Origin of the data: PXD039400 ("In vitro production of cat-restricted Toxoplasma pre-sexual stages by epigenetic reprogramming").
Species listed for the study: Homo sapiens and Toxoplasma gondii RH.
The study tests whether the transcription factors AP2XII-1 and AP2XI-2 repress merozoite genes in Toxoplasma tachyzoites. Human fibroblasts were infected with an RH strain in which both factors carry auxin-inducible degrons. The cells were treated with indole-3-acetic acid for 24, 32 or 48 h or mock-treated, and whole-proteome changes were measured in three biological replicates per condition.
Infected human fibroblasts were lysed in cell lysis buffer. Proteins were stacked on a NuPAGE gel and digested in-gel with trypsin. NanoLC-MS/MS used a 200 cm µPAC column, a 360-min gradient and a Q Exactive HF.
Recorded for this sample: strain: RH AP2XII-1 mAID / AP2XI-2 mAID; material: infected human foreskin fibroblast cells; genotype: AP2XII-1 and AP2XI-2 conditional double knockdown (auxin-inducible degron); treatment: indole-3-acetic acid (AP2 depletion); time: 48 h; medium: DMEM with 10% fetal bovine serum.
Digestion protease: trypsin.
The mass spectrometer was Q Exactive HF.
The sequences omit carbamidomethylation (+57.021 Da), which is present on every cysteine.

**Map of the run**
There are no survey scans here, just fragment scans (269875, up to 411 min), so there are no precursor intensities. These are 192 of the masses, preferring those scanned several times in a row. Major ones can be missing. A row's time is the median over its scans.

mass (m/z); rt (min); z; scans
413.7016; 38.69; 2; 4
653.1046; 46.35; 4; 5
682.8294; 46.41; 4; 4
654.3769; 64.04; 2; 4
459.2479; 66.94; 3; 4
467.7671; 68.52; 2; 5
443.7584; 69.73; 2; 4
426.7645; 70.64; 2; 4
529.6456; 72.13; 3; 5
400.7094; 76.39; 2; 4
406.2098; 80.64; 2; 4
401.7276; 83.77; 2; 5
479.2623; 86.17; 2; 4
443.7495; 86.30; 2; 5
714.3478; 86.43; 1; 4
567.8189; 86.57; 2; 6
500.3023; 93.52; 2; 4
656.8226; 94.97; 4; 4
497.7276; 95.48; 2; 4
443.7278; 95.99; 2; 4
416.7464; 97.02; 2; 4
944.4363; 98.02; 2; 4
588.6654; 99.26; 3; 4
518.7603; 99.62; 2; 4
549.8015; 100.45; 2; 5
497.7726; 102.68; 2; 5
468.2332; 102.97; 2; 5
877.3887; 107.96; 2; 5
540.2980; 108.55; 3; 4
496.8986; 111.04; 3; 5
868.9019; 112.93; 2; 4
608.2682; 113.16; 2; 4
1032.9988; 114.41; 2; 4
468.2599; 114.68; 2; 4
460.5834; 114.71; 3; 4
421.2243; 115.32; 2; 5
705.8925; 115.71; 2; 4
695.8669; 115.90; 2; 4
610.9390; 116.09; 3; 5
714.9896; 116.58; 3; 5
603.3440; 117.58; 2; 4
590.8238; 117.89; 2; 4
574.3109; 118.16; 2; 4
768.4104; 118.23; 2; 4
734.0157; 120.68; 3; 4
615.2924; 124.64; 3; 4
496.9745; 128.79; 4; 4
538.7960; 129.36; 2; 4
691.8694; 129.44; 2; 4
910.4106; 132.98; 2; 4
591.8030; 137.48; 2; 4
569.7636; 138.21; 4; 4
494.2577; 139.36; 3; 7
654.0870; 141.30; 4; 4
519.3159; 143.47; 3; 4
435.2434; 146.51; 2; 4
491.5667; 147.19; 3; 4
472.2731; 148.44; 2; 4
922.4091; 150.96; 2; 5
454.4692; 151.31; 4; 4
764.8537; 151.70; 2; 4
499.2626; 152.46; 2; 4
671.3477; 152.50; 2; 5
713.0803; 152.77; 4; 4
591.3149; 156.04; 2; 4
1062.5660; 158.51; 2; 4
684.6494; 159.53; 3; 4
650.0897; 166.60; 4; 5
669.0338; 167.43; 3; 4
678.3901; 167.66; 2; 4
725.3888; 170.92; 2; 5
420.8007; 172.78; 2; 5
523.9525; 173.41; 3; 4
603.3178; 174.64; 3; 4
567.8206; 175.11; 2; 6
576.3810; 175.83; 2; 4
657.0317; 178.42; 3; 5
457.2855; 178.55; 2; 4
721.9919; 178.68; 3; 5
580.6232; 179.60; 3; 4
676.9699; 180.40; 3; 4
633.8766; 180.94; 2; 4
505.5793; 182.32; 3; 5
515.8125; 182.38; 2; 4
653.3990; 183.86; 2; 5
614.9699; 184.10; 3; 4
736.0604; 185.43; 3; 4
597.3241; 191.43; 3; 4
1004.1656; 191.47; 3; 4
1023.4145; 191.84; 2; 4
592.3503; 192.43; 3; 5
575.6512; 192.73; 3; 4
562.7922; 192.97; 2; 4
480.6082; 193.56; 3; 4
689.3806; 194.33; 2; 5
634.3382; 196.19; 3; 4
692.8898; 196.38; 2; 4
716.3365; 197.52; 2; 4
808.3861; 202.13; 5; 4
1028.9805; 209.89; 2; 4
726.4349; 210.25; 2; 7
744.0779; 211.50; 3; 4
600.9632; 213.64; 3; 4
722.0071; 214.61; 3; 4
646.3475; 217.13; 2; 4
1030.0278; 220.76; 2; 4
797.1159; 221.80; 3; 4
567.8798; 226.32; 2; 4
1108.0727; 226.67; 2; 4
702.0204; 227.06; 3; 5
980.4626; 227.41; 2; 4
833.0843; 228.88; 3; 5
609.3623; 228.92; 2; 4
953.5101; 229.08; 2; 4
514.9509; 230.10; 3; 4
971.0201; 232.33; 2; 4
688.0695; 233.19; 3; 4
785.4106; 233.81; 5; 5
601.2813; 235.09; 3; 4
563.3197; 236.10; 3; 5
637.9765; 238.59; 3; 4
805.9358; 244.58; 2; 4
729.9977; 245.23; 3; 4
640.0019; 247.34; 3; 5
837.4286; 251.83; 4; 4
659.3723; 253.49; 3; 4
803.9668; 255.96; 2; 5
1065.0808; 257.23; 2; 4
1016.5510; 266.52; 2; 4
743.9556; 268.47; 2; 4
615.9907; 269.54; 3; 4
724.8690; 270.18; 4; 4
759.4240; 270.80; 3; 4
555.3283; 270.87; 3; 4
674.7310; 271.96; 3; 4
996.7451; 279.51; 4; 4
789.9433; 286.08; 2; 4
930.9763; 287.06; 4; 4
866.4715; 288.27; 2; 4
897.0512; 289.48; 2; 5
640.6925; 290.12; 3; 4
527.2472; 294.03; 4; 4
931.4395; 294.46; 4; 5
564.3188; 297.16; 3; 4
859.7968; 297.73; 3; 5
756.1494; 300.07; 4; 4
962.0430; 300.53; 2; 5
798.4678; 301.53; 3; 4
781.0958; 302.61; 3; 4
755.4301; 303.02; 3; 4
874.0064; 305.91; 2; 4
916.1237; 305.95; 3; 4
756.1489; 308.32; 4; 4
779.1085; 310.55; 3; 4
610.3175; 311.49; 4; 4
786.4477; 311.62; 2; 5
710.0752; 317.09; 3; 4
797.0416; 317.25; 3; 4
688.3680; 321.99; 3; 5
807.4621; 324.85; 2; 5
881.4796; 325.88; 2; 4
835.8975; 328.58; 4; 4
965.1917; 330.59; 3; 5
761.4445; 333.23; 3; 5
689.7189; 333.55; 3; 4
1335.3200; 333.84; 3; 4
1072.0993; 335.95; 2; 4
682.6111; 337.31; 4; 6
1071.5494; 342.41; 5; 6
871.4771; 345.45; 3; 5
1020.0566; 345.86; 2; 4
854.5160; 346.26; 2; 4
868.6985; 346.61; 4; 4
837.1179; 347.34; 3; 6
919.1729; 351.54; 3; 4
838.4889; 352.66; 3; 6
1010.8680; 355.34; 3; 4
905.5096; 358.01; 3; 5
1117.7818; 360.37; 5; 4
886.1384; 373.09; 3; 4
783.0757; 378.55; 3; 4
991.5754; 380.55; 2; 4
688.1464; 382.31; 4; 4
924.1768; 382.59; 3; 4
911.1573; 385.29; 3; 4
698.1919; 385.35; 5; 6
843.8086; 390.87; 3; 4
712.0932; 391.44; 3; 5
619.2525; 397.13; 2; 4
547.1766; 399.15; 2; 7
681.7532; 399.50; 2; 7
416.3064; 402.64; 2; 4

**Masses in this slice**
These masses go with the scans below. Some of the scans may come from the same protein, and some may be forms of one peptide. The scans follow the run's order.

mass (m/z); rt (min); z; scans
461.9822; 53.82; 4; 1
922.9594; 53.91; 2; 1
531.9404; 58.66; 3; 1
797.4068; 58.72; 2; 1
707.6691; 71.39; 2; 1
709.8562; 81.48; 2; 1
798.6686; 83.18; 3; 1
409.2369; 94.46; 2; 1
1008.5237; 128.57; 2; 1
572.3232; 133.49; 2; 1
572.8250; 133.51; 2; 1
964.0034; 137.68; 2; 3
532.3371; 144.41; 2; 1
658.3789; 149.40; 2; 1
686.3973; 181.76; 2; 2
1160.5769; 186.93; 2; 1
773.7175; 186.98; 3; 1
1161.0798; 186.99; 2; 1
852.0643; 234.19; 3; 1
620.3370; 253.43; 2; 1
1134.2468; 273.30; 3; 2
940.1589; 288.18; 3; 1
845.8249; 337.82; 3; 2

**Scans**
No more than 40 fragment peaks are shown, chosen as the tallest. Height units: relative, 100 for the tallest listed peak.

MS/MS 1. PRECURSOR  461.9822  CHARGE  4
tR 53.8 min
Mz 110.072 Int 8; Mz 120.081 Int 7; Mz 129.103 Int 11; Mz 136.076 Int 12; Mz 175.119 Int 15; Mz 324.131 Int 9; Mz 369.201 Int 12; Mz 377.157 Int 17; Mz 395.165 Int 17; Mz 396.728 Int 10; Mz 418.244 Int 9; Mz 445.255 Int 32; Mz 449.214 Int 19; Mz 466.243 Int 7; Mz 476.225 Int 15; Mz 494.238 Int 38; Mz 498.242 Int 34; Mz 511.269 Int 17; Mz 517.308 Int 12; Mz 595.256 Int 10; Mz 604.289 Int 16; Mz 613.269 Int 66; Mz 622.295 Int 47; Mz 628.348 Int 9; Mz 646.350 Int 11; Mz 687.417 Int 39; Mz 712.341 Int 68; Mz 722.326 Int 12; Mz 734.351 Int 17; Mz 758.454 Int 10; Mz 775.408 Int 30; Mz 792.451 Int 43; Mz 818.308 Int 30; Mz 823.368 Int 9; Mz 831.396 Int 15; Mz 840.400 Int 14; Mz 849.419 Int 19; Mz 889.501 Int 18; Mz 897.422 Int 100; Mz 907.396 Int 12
Proposed peptides:
- EHGAVQINVGQVDEHGR (prob. 0.99)
Source protein: 40S ribosomal protein S21 (BN1205_075000, A0A125YS47, Toxoplasma gondii)
Labelled peaks:
y8 897.422
y6 712.341
y5 613.269
b6 622.295
b5 494.238
y4 498.242
y8 2+ 449.214
b8 849.419
b4 395.165
b4-H2O 377.157
b6-H2O 604.289
b5-H2O 476.225
y1 175.119
y7 840.400
y3 369.201
y5-H2O 595.256
b3 324.131
y7-NH3 823.368
imm. H 110.072
b9-NH3 2+ 466.243

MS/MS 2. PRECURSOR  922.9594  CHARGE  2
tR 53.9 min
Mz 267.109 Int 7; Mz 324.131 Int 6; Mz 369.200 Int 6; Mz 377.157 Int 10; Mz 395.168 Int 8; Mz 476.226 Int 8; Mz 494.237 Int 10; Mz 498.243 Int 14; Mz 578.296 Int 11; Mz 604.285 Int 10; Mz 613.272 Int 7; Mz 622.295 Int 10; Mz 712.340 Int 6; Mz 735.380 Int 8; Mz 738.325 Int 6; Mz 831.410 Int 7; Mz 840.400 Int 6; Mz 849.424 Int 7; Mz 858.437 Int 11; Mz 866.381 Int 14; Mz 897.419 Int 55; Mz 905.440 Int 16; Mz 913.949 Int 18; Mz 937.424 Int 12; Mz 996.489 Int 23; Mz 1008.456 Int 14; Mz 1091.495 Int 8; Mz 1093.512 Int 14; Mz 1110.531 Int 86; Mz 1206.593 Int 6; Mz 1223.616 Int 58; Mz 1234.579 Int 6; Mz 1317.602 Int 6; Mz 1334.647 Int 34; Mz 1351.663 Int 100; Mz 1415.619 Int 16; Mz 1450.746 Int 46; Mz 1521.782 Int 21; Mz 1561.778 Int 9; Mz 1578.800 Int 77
The same neutral mass as scan 1, in a different charge state and at about the same time. Shared peaks include that scan's b6, b8, y3, y4, y5, y6, y7 and y8.
Proposed peptides:
- EHGAVQINVGQVDEHGR (prob. 0.99)
Source protein: 40S ribosomal protein S21 (BN1205_075000, A0A125YS47, Toxoplasma gondii)
Labelled peaks:
y10 1110.531
y15 1578.800
y11 1223.616
y8 897.419
y13 1450.746
y12-NH3 1334.647
y9 996.489
y14 1521.782
p-H2O 2+ 913.949
y4 498.243
y10-NH3 1093.512
y16 2+ 858.437
b5 494.237
b4-H2O 377.157
b6 622.295
b6-H2O 604.285
y15-NH3 1561.778
b4 395.168
b5-H2O 476.226
b7 735.380
y5 613.272
b8 849.424
b2 267.109
b8-H2O 831.410
y11-NH3 1206.593
y7 840.400
b3 324.131
y6 712.340
y3 369.200

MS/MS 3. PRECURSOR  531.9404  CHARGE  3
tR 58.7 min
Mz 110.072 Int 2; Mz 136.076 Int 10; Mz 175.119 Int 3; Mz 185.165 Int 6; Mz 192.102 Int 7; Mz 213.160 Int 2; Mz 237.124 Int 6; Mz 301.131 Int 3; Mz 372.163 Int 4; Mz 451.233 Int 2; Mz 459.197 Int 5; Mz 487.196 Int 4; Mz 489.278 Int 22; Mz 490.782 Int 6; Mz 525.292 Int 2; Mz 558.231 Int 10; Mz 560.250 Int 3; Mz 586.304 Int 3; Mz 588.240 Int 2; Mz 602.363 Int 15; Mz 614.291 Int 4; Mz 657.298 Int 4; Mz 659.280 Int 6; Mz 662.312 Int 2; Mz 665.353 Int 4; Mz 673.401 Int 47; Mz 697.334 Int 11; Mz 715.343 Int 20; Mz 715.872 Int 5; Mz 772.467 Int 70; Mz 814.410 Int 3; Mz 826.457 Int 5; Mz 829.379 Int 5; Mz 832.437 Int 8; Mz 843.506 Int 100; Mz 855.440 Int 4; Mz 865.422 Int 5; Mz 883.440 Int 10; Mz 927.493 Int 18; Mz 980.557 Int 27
Proposed peptides:
- YTGEYHAVAISGAVR (prob. 0.99)
Source protein: 40S ribosomal protein S21 (BN1205_075000, A0A125YS47, Toxoplasma gondii)
Labelled peaks:
y9 843.506
y8 772.467
y7 673.401
y10 980.557
y5 489.278
y6 602.363
imm. Y 136.076
y10 2+ 490.782
a2 237.124
y14 2+ 715.872
internal GEYH 487.196
y13 2+ 665.353
y1 175.119
internal YH 301.131
imm. H 110.072

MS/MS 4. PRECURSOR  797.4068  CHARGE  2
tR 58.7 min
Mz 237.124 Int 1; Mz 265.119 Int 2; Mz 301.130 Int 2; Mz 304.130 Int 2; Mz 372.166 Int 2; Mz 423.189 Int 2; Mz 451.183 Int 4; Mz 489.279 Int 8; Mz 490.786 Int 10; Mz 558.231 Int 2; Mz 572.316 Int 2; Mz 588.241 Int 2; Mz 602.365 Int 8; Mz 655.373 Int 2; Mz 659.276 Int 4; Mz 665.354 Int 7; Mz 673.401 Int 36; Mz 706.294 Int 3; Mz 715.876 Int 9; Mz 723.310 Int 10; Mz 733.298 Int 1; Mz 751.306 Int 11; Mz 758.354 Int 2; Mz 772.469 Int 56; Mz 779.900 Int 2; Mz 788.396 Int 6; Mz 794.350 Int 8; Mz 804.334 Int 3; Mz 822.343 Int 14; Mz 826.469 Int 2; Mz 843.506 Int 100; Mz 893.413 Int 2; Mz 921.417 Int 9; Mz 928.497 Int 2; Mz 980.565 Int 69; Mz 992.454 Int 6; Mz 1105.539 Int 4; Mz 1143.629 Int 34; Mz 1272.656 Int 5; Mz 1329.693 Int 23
The same neutral mass as scan 3, at another charge and at about the same time. Recurring here: that scan's y6, y7, y8, y9, y10, y10 2+, y13 2+ and y14 2+.
Proposed peptides:
- YTGEYHAVAISGAVR (prob. 0.99)
Source protein: 40S ribosomal protein S21 (BN1205_075000, A0A125YS47, Toxoplasma gondii)
Labelled peaks:
y9 843.506
y10 980.565
y8 772.469
y7 673.401
y11 1143.629
y13 1329.693
b7 822.343
b6 751.306
y10 2+ 490.786
a6 723.310
y14 2+ 715.876
b8 921.417
y6 602.365
a7 794.350
y5 489.279
y13 2+ 665.354
p-H2O 2+ 788.396
b9 992.454
b4 451.183
b10 1105.539
b7-H2O 804.334
a4 423.189
y11 2+ 572.316
internal YH 301.130
b3-H2O 304.130
a8 893.413
internal YHA 372.166
b2 265.119
a2 237.124
b6-H2O 733.298

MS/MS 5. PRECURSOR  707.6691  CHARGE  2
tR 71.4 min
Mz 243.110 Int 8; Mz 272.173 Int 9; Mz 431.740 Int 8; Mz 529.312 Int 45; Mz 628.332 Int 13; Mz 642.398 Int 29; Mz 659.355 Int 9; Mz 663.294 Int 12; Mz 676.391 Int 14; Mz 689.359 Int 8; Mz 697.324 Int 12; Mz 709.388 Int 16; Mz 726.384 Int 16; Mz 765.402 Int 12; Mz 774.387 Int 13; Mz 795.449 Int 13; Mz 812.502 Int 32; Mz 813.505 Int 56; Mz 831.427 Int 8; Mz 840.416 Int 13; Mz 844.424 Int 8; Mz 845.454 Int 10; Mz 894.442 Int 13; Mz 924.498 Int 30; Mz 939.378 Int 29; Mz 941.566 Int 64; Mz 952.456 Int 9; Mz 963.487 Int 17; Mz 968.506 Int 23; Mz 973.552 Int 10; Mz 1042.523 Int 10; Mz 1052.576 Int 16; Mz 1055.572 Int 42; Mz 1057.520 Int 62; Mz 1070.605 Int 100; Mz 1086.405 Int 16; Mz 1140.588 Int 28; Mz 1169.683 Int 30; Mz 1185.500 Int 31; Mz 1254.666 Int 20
Proposed peptides: not identified

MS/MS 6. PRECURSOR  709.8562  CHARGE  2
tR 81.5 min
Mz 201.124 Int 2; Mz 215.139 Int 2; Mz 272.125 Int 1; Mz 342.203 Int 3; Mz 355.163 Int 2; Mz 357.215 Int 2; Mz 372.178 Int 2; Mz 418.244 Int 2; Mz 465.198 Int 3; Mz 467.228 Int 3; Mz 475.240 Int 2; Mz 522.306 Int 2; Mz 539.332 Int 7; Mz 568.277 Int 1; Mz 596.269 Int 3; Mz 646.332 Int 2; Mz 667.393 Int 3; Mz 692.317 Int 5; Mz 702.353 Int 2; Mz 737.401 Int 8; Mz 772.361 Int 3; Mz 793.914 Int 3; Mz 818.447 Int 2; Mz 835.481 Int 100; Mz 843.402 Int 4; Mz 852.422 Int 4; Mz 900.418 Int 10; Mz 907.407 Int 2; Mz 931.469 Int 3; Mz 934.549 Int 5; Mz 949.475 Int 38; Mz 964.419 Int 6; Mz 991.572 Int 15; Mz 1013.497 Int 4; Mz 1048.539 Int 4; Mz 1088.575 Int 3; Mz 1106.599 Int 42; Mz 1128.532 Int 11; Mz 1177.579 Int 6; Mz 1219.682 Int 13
Proposed peptides:
- ILDLGANAVDDM(ox)R (prob. 0.60)
- another sequence or form (prob. 0.40)
Source protein: Leucine-rich repeat-containing protein 49 (BN1205_109050, A0A0F7V332, Toxoplasma gondii), if the peptide is right
Labelled peaks:
y11-CH4SO 1128.532
y9-CH4SO 900.418
y9 964.419
y10-CH4SO 1013.497
y7-CH4SO 772.361
b3 342.203
y8 907.407

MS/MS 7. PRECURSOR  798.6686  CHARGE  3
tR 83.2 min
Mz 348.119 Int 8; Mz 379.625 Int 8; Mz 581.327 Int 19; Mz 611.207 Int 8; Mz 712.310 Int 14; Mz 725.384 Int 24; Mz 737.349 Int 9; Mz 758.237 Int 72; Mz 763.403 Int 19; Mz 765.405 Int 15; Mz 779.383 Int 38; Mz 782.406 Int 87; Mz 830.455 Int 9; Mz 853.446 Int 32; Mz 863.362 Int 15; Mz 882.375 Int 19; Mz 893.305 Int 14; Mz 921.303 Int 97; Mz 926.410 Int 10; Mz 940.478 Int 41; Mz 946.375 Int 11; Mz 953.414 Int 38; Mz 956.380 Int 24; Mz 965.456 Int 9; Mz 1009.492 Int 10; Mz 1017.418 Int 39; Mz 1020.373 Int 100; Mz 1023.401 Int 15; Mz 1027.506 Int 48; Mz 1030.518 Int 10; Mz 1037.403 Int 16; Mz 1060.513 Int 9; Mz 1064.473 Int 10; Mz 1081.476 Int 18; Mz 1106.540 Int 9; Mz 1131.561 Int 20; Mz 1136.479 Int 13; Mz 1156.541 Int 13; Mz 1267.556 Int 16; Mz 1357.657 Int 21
Proposed peptides:
- TCLQTCCPREAEPCQACPR (prob. 0.45)
- another sequence or form (prob. 0.55)
Source protein: SF-assemblin, putative (BN1205_043620, A0A0F7V0J2, Toxoplasma gondii), if the peptide is right
Labelled peaks:
y8 1017.418
b15 2+ 946.375

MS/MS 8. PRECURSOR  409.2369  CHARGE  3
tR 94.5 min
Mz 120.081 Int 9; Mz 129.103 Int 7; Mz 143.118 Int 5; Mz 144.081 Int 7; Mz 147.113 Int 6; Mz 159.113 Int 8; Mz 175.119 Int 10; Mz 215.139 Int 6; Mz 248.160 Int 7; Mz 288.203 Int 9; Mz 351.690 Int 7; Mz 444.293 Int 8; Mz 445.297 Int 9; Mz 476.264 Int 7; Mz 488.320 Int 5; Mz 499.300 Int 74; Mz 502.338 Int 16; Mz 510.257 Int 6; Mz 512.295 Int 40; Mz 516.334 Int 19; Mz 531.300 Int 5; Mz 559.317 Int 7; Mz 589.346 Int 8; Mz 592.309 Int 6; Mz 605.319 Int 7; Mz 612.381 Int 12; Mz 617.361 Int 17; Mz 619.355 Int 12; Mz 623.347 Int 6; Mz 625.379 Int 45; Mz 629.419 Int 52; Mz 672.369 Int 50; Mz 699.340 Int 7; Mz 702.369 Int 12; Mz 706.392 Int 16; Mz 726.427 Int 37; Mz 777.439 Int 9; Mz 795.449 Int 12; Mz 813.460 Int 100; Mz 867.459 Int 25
Proposed peptides:
- IEGLSTLSHLR (prob. 0.99)
Source protein: Leucine-rich repeat-containing protein 49 (BN1205_109050, A0A0F7V332, Toxoplasma gondii)
Labelled peaks:
y7 813.460
y5 625.379
y4 512.295
y6 726.427
y7-H2O 795.449
y1 175.119
y2 288.203
a2 215.139

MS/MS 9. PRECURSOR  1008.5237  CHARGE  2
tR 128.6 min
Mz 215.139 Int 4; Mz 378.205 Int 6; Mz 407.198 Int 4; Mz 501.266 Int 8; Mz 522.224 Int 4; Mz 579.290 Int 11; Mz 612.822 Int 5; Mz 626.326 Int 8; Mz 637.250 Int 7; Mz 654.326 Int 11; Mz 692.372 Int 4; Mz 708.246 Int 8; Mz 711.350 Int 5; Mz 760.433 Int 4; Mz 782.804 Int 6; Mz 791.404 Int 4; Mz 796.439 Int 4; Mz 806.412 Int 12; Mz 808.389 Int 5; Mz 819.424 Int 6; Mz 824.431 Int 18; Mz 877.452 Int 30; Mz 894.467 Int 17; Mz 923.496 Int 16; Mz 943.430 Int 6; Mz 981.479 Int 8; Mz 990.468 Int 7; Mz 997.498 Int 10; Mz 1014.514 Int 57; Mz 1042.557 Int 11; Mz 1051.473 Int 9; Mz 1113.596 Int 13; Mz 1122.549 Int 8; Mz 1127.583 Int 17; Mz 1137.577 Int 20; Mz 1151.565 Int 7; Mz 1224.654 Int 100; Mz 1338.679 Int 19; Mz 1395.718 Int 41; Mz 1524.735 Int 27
Proposed peptides:
- TLYLEGNPIHANLGPSYR selected as M+1 (prob. 0.99)
Source protein: Leucine-rich repeat-containing protein 49 (BN1205_109050, A0A0F7V332, Toxoplasma gondii)
Labelled peaks:
y11 1224.654
y9 1014.514
y13 1395.718
y8 877.452
y14 1524.735
y12 1338.679
y10 1127.583
y7 806.412
y5 579.290
y9-NH3 997.498
y15 2+ 819.424
b3 378.205
y11 2+ 612.822
y6 692.372
b7 791.404
y3-H2O 407.198
b2 215.139

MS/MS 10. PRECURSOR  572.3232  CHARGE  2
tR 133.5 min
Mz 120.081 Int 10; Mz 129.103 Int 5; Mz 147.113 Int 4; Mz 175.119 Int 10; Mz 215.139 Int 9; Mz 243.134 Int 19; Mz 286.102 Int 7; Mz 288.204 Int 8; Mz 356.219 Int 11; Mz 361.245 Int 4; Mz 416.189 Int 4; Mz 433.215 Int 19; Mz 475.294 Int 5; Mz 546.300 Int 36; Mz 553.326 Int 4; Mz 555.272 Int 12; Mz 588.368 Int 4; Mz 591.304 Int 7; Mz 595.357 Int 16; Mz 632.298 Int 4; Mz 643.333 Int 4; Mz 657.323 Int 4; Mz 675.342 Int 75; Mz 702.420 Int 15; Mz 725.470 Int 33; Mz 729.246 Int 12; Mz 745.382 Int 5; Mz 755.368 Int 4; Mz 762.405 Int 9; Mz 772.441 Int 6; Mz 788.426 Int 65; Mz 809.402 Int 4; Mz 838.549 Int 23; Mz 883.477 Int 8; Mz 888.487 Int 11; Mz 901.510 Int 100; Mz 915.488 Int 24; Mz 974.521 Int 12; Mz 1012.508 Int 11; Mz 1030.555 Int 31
Proposed peptides:
- LELLELGSNR (prob. 0.99)
Source protein: Leucine-rich repeat-containing protein 49 (BN1205_109050, A0A0F7V332, Toxoplasma gondii)
Labelled peaks:
y8 901.510
y6 675.342
y7 788.426
y5 546.300
y9 1030.555
b2 243.134
y4 433.215
b3 356.219
y1 175.119
a2 215.139
y4-NH3 416.189

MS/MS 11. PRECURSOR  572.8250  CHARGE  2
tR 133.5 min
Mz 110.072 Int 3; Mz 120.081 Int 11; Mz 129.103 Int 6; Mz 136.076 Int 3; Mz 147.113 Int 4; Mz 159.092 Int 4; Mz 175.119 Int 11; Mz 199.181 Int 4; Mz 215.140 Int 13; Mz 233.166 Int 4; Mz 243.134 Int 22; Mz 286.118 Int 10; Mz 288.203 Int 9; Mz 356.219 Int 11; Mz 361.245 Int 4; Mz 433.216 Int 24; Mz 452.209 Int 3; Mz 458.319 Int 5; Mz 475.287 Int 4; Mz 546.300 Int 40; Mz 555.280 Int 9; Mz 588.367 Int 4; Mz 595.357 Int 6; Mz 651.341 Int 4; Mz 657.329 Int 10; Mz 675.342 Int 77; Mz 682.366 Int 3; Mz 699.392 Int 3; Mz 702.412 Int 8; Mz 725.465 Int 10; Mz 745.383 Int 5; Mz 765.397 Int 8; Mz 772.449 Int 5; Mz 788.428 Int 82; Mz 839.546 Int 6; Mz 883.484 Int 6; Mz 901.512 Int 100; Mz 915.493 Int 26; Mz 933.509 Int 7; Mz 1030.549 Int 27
Proposed peptides:
- LELLELGSNR selected as M+1 (prob. 0.99)
Source protein: Leucine-rich repeat-containing protein 49 (BN1205_109050, A0A0F7V332, Toxoplasma gondii)
Labelled peaks:
y8 901.512
y7 788.428
y6 675.342
y5 546.300
y9 1030.549
y4 433.216
b2 243.134
a2 215.140
y1 175.119
b3 356.219
y6-H2O 657.329

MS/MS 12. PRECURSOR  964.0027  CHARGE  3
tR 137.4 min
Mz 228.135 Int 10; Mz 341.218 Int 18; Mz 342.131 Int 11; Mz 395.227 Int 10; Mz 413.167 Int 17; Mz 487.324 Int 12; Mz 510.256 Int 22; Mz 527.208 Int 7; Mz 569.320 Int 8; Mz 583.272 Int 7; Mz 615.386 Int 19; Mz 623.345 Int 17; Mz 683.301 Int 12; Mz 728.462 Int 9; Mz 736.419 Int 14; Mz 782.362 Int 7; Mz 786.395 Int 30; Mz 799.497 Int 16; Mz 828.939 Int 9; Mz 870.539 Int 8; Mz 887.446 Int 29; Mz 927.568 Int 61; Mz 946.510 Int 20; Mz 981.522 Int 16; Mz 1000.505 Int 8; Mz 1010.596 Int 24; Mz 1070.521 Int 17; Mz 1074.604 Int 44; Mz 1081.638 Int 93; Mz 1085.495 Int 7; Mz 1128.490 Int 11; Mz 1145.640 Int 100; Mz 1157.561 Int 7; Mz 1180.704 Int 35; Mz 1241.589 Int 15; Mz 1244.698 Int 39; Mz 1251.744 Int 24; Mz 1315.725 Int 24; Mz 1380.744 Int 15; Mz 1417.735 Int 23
Proposed peptides: unassigned

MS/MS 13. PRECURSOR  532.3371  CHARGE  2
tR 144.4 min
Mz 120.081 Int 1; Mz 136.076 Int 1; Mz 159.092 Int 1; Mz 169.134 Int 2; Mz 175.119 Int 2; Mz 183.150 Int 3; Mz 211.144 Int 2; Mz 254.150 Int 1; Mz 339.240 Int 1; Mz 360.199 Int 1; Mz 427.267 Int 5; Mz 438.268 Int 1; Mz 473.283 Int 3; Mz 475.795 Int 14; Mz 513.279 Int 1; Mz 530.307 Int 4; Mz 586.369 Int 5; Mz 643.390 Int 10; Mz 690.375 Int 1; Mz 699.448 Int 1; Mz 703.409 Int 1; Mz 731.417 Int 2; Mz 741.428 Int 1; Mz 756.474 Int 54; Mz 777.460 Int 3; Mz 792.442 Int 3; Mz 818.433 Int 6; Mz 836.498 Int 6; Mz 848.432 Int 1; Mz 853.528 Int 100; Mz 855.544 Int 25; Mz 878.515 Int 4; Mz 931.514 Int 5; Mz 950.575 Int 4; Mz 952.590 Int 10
Proposed peptides:
- LPPLLNLQR (prob. 0.99)
Source protein: Leucine-rich repeat-containing protein 49 (BN1205_109050, A0A0F7V332, Toxoplasma gondii)
Labelled peaks:
y7 853.528
y6 756.474
y8 2+ 475.795
y5 643.390
y7-NH3 836.498
y7 2+ 427.267
y4 530.307
y8 950.575
a2 183.150
y1 175.119
b2 211.144
y4-NH3 513.279

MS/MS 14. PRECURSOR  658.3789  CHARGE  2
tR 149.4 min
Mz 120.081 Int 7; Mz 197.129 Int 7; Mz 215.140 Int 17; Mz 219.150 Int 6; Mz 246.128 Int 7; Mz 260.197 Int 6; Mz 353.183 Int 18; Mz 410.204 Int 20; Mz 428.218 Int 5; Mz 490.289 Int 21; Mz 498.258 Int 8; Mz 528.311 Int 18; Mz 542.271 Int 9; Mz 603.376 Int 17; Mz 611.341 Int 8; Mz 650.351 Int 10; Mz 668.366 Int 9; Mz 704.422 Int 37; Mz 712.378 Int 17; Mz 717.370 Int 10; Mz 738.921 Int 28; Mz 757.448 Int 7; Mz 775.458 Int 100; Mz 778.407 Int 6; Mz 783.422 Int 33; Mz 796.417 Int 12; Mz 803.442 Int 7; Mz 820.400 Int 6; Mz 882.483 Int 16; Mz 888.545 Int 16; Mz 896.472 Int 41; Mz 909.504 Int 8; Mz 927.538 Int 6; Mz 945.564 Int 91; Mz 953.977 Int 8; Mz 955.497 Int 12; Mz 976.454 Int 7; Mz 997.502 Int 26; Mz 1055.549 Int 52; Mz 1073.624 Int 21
Proposed peptides:
- EIQGIATLTELK (prob. 0.99)
Source protein: Leucine-rich repeat-containing protein 49 (BN1205_109050, A0A0F7V332, Toxoplasma gondii)
Labelled peaks:
y7 775.458
y9 945.564
y6 704.422
y4 490.289
y10 1073.624
b4-H2O 410.204
y10-H2O 2+ 528.311
b3-H2O 353.183
a2 215.140
y5 603.376
y8 888.545
b9-H2O 909.504
y7-H2O 757.448
y2 260.197
b4 428.218

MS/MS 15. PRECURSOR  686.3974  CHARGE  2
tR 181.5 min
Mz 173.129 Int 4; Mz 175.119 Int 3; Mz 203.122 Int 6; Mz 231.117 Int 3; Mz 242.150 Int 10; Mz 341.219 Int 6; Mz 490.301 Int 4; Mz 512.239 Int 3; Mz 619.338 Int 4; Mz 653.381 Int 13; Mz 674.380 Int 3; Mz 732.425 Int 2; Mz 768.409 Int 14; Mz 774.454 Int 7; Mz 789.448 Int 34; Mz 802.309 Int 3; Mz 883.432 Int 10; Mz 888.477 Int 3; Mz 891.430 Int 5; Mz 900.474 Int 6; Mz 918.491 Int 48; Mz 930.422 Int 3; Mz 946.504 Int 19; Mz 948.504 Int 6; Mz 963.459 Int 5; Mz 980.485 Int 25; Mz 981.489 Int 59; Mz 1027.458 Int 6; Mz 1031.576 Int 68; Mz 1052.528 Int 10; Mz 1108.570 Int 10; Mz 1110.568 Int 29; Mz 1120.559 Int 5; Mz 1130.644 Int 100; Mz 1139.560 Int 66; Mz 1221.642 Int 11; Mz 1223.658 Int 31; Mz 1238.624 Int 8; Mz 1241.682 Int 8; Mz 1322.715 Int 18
Proposed peptides:
- IQVIEGLETLTR (prob. 0.99)
Source protein: Leucine-rich repeat-containing protein 49 (BN1205_109050, A0A0F7V332, Toxoplasma gondii)
Labelled peaks:
y10 1130.644
y9 1031.576
y8 918.491
y7 789.448
b2 242.150
y11-NH3 1241.682
y8-H2O 900.474
b3 341.219
y5 619.338
y4 490.301
y1 175.119
y6 732.425

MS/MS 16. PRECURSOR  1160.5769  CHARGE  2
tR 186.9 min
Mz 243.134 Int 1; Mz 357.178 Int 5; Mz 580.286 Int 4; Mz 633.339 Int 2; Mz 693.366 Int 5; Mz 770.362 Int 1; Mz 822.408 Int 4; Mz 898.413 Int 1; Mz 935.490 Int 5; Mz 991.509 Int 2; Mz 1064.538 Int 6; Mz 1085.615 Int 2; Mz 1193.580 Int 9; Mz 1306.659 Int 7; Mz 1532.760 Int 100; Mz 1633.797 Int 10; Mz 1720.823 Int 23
Proposed peptides:
- IENLESTPELEELELYQNR selected as M+1 (prob. 0.99)
Source protein: Leucine-rich repeat-containing protein 49 (BN1205_109050, A0A0F7V332, Toxoplasma gondii)
Labelled peaks:
y12 1532.760
y14 1720.823
y13 1633.797
y9 1193.580
y10 1306.659
y8 1064.538
b3 357.178
y7 935.490
y5 693.366
y4 580.286
y6 822.408
b2 243.134
b7-NH3 770.362

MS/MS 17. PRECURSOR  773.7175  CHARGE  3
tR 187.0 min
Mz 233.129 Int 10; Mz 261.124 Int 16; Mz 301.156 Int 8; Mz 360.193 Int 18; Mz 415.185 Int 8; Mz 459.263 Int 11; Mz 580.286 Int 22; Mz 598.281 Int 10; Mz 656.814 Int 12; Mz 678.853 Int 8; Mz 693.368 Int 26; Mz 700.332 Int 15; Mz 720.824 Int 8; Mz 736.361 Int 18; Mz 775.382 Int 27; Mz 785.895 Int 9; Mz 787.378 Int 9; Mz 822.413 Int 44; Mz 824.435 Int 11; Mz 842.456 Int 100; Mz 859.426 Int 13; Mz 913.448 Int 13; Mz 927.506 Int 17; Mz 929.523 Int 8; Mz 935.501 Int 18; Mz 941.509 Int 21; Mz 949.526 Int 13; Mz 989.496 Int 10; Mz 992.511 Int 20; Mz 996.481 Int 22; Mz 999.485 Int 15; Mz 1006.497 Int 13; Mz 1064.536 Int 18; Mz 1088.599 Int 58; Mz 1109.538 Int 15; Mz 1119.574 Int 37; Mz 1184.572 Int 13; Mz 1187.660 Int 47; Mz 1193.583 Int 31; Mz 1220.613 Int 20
Proposed peptides:
- IENLESTPELEELELYQNR (prob. 0.90)
Source protein: Leucine-rich repeat-containing protein 49 (BN1205_109050, A0A0F7V332, Toxoplasma gondii)
Labelled peaks:
y6 822.413
y9 1193.583
y5 693.368
y4 580.286
y7 935.501
y8 1064.536
b10-NH3 1109.538
b7 787.378
internal ESTP 415.185

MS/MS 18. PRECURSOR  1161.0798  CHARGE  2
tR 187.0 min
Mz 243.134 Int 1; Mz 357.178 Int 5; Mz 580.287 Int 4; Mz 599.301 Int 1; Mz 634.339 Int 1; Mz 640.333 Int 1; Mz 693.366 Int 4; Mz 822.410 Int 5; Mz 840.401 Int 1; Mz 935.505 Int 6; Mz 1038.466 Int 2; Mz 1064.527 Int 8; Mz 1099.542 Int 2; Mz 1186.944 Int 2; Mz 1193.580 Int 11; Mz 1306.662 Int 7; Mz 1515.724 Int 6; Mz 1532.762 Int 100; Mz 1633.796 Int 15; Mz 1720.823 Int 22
Proposed peptides:
- IENLESTPELEELELYQNR selected as M+2 (prob. 0.99)
Source protein: Leucine-rich repeat-containing protein 49 (BN1205_109050, A0A0F7V332, Toxoplasma gondii)
Labelled peaks:
y12 1532.762
y14 1720.823
y13 1633.796
y9 1193.580
y8 1064.527
y10 1306.662
y7 935.505
y12-NH3 1515.724
y6 822.410
b3 357.178
y4 580.287
y5 693.366
b2 243.134
b5 599.301

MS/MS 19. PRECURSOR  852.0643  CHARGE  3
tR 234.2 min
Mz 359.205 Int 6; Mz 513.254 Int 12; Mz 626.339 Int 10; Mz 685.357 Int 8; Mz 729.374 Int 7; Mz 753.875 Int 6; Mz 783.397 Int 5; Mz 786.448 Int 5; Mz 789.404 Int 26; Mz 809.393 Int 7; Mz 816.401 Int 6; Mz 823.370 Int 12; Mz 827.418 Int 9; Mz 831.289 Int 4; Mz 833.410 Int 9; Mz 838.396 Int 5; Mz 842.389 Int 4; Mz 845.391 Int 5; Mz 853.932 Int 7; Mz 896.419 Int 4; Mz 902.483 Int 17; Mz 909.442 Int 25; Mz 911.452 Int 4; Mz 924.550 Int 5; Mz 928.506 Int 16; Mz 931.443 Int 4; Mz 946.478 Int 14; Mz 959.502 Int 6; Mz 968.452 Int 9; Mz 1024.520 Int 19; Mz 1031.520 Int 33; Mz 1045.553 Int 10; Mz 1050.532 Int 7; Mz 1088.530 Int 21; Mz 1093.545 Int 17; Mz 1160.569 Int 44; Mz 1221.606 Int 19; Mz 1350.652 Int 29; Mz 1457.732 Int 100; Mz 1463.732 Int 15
Proposed peptides:
- WNDSLFSSCPSLEELYLSHNR (prob. 0.90)
Source protein: Leucine-rich repeat-containing protein 49 (BN1205_109050, A0A0F7V332, Toxoplasma gondii)
Labelled peaks:
y12 1457.732
y9 1160.569
y8 1031.520
y6 789.404
y7 902.483
y4 513.254
y5 626.339
y12 2+ 729.374
y13 2+ 809.393
y15 2+ 896.419

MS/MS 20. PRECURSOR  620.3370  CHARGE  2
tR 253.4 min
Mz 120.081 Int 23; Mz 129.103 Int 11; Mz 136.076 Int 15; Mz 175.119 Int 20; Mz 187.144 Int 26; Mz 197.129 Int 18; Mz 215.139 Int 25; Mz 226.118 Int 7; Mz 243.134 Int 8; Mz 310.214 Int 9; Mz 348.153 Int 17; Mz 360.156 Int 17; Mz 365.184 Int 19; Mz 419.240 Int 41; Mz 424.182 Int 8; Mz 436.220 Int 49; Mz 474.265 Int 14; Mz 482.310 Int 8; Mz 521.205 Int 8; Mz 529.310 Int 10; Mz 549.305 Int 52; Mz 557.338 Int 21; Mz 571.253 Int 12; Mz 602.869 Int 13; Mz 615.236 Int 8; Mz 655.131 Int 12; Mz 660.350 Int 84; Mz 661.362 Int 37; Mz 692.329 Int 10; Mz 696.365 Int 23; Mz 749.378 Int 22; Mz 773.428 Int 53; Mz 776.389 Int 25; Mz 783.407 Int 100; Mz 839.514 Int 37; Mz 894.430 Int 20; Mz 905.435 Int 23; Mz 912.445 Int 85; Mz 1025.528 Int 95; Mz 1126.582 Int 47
Proposed peptides:
- ITLESFLAW(diox)K (prob. 0.90)
Source protein: Zinc finger CCCH domain-containing protein 15 (ZC3H15, Q8WU90, Homo sapiens)
Labelled peaks:
y6 783.407
y8 1025.528
y7 912.445
y4 549.305
y3 436.220
y9 1126.582
a2 187.144
b2 215.139
imm. F 120.081
y7-H2O 894.430
y2 365.184
b2-H2O 197.129
y2-NH3 348.153
y1-H2O 129.103
b3-H2O 310.214
internal LE 243.134

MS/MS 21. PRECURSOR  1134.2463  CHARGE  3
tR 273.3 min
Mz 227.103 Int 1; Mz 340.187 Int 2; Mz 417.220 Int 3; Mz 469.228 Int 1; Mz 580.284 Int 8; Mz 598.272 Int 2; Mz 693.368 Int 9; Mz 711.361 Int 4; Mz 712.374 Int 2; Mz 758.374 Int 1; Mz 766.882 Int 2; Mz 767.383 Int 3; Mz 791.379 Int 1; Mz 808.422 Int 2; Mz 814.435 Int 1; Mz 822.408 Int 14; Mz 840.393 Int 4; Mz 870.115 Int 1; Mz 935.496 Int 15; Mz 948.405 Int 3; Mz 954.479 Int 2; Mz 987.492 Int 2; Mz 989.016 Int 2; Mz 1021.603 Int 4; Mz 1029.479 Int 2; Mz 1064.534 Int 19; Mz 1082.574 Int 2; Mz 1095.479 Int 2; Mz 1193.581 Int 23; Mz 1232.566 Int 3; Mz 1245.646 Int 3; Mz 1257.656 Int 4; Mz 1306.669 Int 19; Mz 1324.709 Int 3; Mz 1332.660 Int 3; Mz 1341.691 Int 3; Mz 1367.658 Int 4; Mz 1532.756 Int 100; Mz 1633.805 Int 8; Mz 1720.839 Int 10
Compared with scan 17, the neutral mass is about 1081.59 Da heavier. Recurring here: that scan's y4, y5, y6, y7, y8 and y9.
Proposed peptides:
- LALNANDIEKIENLESTPELEELELYQNR (prob. 0.99)
Source protein: Leucine-rich repeat-containing protein 49 (BN1205_109050, A0A0F7V332, Toxoplasma gondii)
Labelled peaks:
y12 1532.756
y9 1193.581
y8 1064.534
y10 1306.669
y7 935.496
y6 822.408
y14 1720.839
y5 693.368
y13 1633.805
y4 580.284
b13-NH3 2+ 711.361
y12 2+ iso1 767.383
b12 1324.709
y3 417.220
b8-NH3 808.422
b10 1082.574
internal PELEE 598.272
y12 2+ 766.882
internal PEL 340.187
internal PELE 469.228
internal PE 227.103
y12-NH3 2+ 758.374

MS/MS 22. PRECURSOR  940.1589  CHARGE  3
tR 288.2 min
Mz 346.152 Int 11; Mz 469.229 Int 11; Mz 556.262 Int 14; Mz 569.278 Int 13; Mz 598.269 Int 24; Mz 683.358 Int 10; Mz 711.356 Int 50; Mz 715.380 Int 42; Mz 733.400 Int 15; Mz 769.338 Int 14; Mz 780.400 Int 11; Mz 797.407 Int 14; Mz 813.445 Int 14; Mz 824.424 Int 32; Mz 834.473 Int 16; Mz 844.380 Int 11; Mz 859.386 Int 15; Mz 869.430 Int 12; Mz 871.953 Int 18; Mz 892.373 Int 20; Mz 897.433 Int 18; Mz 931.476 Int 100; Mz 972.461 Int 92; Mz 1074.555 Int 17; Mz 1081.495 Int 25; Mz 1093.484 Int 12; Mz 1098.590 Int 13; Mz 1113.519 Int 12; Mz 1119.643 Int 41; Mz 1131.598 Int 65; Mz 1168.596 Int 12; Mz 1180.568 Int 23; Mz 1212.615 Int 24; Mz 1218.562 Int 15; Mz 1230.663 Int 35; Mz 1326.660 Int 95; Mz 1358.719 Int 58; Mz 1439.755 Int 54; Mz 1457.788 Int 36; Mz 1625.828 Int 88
Proposed peptides:
- AVAQLPELEELWINDNHISSLEAVK (prob. 0.90)
Source protein: Leucine-rich repeat-containing protein 49 (BN1205_109050, A0A0F7V332, Toxoplasma gondii)
Labelled peaks:
y12 1326.660
y14 1625.828
y13 1439.755
internal PELEEL 711.356
y11 1212.615
internal PELEE 598.269
y7 733.400
y20 2+ 1168.596
internal PELE 469.229

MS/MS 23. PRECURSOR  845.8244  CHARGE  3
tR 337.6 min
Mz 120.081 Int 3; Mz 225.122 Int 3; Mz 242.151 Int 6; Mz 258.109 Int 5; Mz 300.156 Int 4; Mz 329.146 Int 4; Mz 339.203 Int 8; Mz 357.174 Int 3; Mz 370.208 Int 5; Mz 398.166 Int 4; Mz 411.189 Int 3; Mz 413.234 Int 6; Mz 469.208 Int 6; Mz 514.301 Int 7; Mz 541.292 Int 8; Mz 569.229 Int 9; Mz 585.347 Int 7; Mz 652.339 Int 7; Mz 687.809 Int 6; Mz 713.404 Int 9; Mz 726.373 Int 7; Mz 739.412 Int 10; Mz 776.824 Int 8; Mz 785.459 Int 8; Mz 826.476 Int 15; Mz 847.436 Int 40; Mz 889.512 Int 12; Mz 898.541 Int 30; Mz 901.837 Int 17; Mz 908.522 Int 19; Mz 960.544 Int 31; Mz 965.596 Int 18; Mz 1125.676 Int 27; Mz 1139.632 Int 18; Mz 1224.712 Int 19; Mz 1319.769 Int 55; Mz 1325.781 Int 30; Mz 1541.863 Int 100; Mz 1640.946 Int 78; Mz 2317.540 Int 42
Proposed peptides:
- LQQLDALLVSETVNIIQRPLSGK (prob. 0.90)
Source protein: Leucine-rich repeat-containing protein 49 (BN1205_109050, A0A0F7V332, Toxoplasma gondii)
Labelled peaks:
y14 1541.863
y15 1640.946
y8 898.541
y12 1325.781
y10 1125.676
y7 785.459
b6-NH3 652.339
b2 242.151
b3 370.208
internal LDA 300.156
b2-NH3 225.122
internal QLD 357.174

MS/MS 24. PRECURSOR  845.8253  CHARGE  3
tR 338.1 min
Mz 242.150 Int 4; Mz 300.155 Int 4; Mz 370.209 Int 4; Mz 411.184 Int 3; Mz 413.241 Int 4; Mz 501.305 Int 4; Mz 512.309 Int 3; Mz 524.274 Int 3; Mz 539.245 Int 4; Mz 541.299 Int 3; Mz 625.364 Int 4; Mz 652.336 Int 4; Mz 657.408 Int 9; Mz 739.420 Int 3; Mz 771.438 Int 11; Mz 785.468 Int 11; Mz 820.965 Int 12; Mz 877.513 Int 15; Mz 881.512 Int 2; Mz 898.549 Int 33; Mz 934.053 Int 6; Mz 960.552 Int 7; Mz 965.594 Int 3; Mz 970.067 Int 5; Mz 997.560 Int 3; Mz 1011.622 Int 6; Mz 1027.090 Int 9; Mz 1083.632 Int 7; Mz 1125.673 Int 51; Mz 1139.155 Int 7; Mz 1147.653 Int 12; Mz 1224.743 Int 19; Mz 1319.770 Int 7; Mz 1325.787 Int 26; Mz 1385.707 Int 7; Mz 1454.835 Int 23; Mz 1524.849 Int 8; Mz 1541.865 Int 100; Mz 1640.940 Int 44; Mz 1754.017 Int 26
The same precursor as scan 23. Shared peaks include scan 23's b2, b3, y7, y8, y10, y12, y14 and y15.
Proposed peptides:
- LQQLDALLVSETVNIIQRPLSGK (prob. 0.99)
Source protein: Leucine-rich repeat-containing protein 49 (BN1205_109050, A0A0F7V332, Toxoplasma gondii)
Labelled peaks:
y14 1541.865
y10 1125.673
y15 1640.940
y8 898.549
y16 1754.017
y12 1325.787
y13 1454.835
y11 1224.743
y16 2+ 877.513
y21 2+ 1147.653
y15 2+ 820.965
y7 785.468
y14 2+ 771.438
y19 2+ 1027.090
y6 657.408
b14 1524.849
y20 2+ 1083.632
y21-NH3 2+ 1139.155
y17 2+ 934.053
y9 1011.622
b6-NH3 652.336
internal LDAL 413.241
b3 370.209
b2 242.150
y5 501.305
internal LDA 300.155
y8-NH3 881.512

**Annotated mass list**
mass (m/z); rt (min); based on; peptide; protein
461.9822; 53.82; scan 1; EHGAVQINVGQVDEHGR; 40S ribosomal protein S21 (A0A125YS47)
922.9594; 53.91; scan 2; EHGAVQINVGQVDEHGR; 40S ribosomal protein S21 (A0A125YS47)
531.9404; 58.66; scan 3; YTGEYHAVAISGAVR; 40S ribosomal protein S21 (A0A125YS47)
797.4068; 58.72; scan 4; YTGEYHAVAISGAVR; 40S ribosomal protein S21 (A0A125YS47)
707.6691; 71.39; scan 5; unassigned; -
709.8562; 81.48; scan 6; ILDLGANAVDDM(ox)R (uncertain); Leucine-rich repeat-containing protein 49 (A0A0F7V332), if the peptide is right
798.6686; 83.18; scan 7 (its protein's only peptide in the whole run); TCLQTCCPREAEPCQACPR (only a guess); SF-assemblin, putative (A0A0F7V0J2), if the peptide is right (rests on one peptide)
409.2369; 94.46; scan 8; IEGLSTLSHLR; Leucine-rich repeat-containing protein 49 (A0A0F7V332)
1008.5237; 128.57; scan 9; TLYLEGNPIHANLGPSYR selected as M+1; Leucine-rich repeat-containing protein 49 (A0A0F7V332)
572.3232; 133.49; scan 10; LELLELGSNR; Leucine-rich repeat-containing protein 49 (A0A0F7V332)
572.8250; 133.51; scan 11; LELLELGSNR selected as M+1; Leucine-rich repeat-containing protein 49 (A0A0F7V332)
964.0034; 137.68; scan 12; unassigned; -
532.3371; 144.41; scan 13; LPPLLNLQR; Leucine-rich repeat-containing protein 49 (A0A0F7V332)
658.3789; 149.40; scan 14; EIQGIATLTELK; Leucine-rich repeat-containing protein 49 (A0A0F7V332)
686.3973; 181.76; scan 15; IQVIEGLETLTR; Leucine-rich repeat-containing protein 49 (A0A0F7V332)
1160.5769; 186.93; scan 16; IENLESTPELEELELYQNR selected as M+1; Leucine-rich repeat-containing protein 49 (A0A0F7V332)
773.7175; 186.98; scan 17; IENLESTPELEELELYQNR; Leucine-rich repeat-containing protein 49 (A0A0F7V332)
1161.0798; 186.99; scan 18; IENLESTPELEELELYQNR selected as M+2; Leucine-rich repeat-containing protein 49 (A0A0F7V332)
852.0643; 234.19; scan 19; WNDSLFSSCPSLEELYLSHNR; Leucine-rich repeat-containing protein 49 (A0A0F7V332)
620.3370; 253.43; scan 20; ITLESFLAW(diox)K; ZC3H15
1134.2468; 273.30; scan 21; LALNANDIEKIENLESTPELEELELYQNR; Leucine-rich repeat-containing protein 49 (A0A0F7V332)
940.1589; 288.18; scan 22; AVAQLPELEELWINDNHISSLEAVK; Leucine-rich repeat-containing protein 49 (A0A0F7V332)
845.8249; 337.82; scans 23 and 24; LQQLDALLVSETVNIIQRPLSGK; Leucine-rich repeat-containing protein 49 (A0A0F7V332)

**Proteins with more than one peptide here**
- Scans 1, 2, 3 and 4: 2 peptides of 40S ribosomal protein S21 (BN1205_075000, A0A125YS47, Toxoplasma gondii). These scans cover residues 28-59 of its 82 residues.
- Scans 8, 9, 10, 11, 13, 14, 15, 16, 17, 18, 19, 21, 22, 23 and 24: 11 peptides of Leucine-rich repeat-containing protein 49 (BN1205_109050, A0A0F7V332, Toxoplasma gondii). These scans cover residues 81-109, 113-123, 170-191, 194-205, 219-227, 238-258, 288-312, 322-339 and 349-371 of its 385 residues. Scan 6 may belong here too.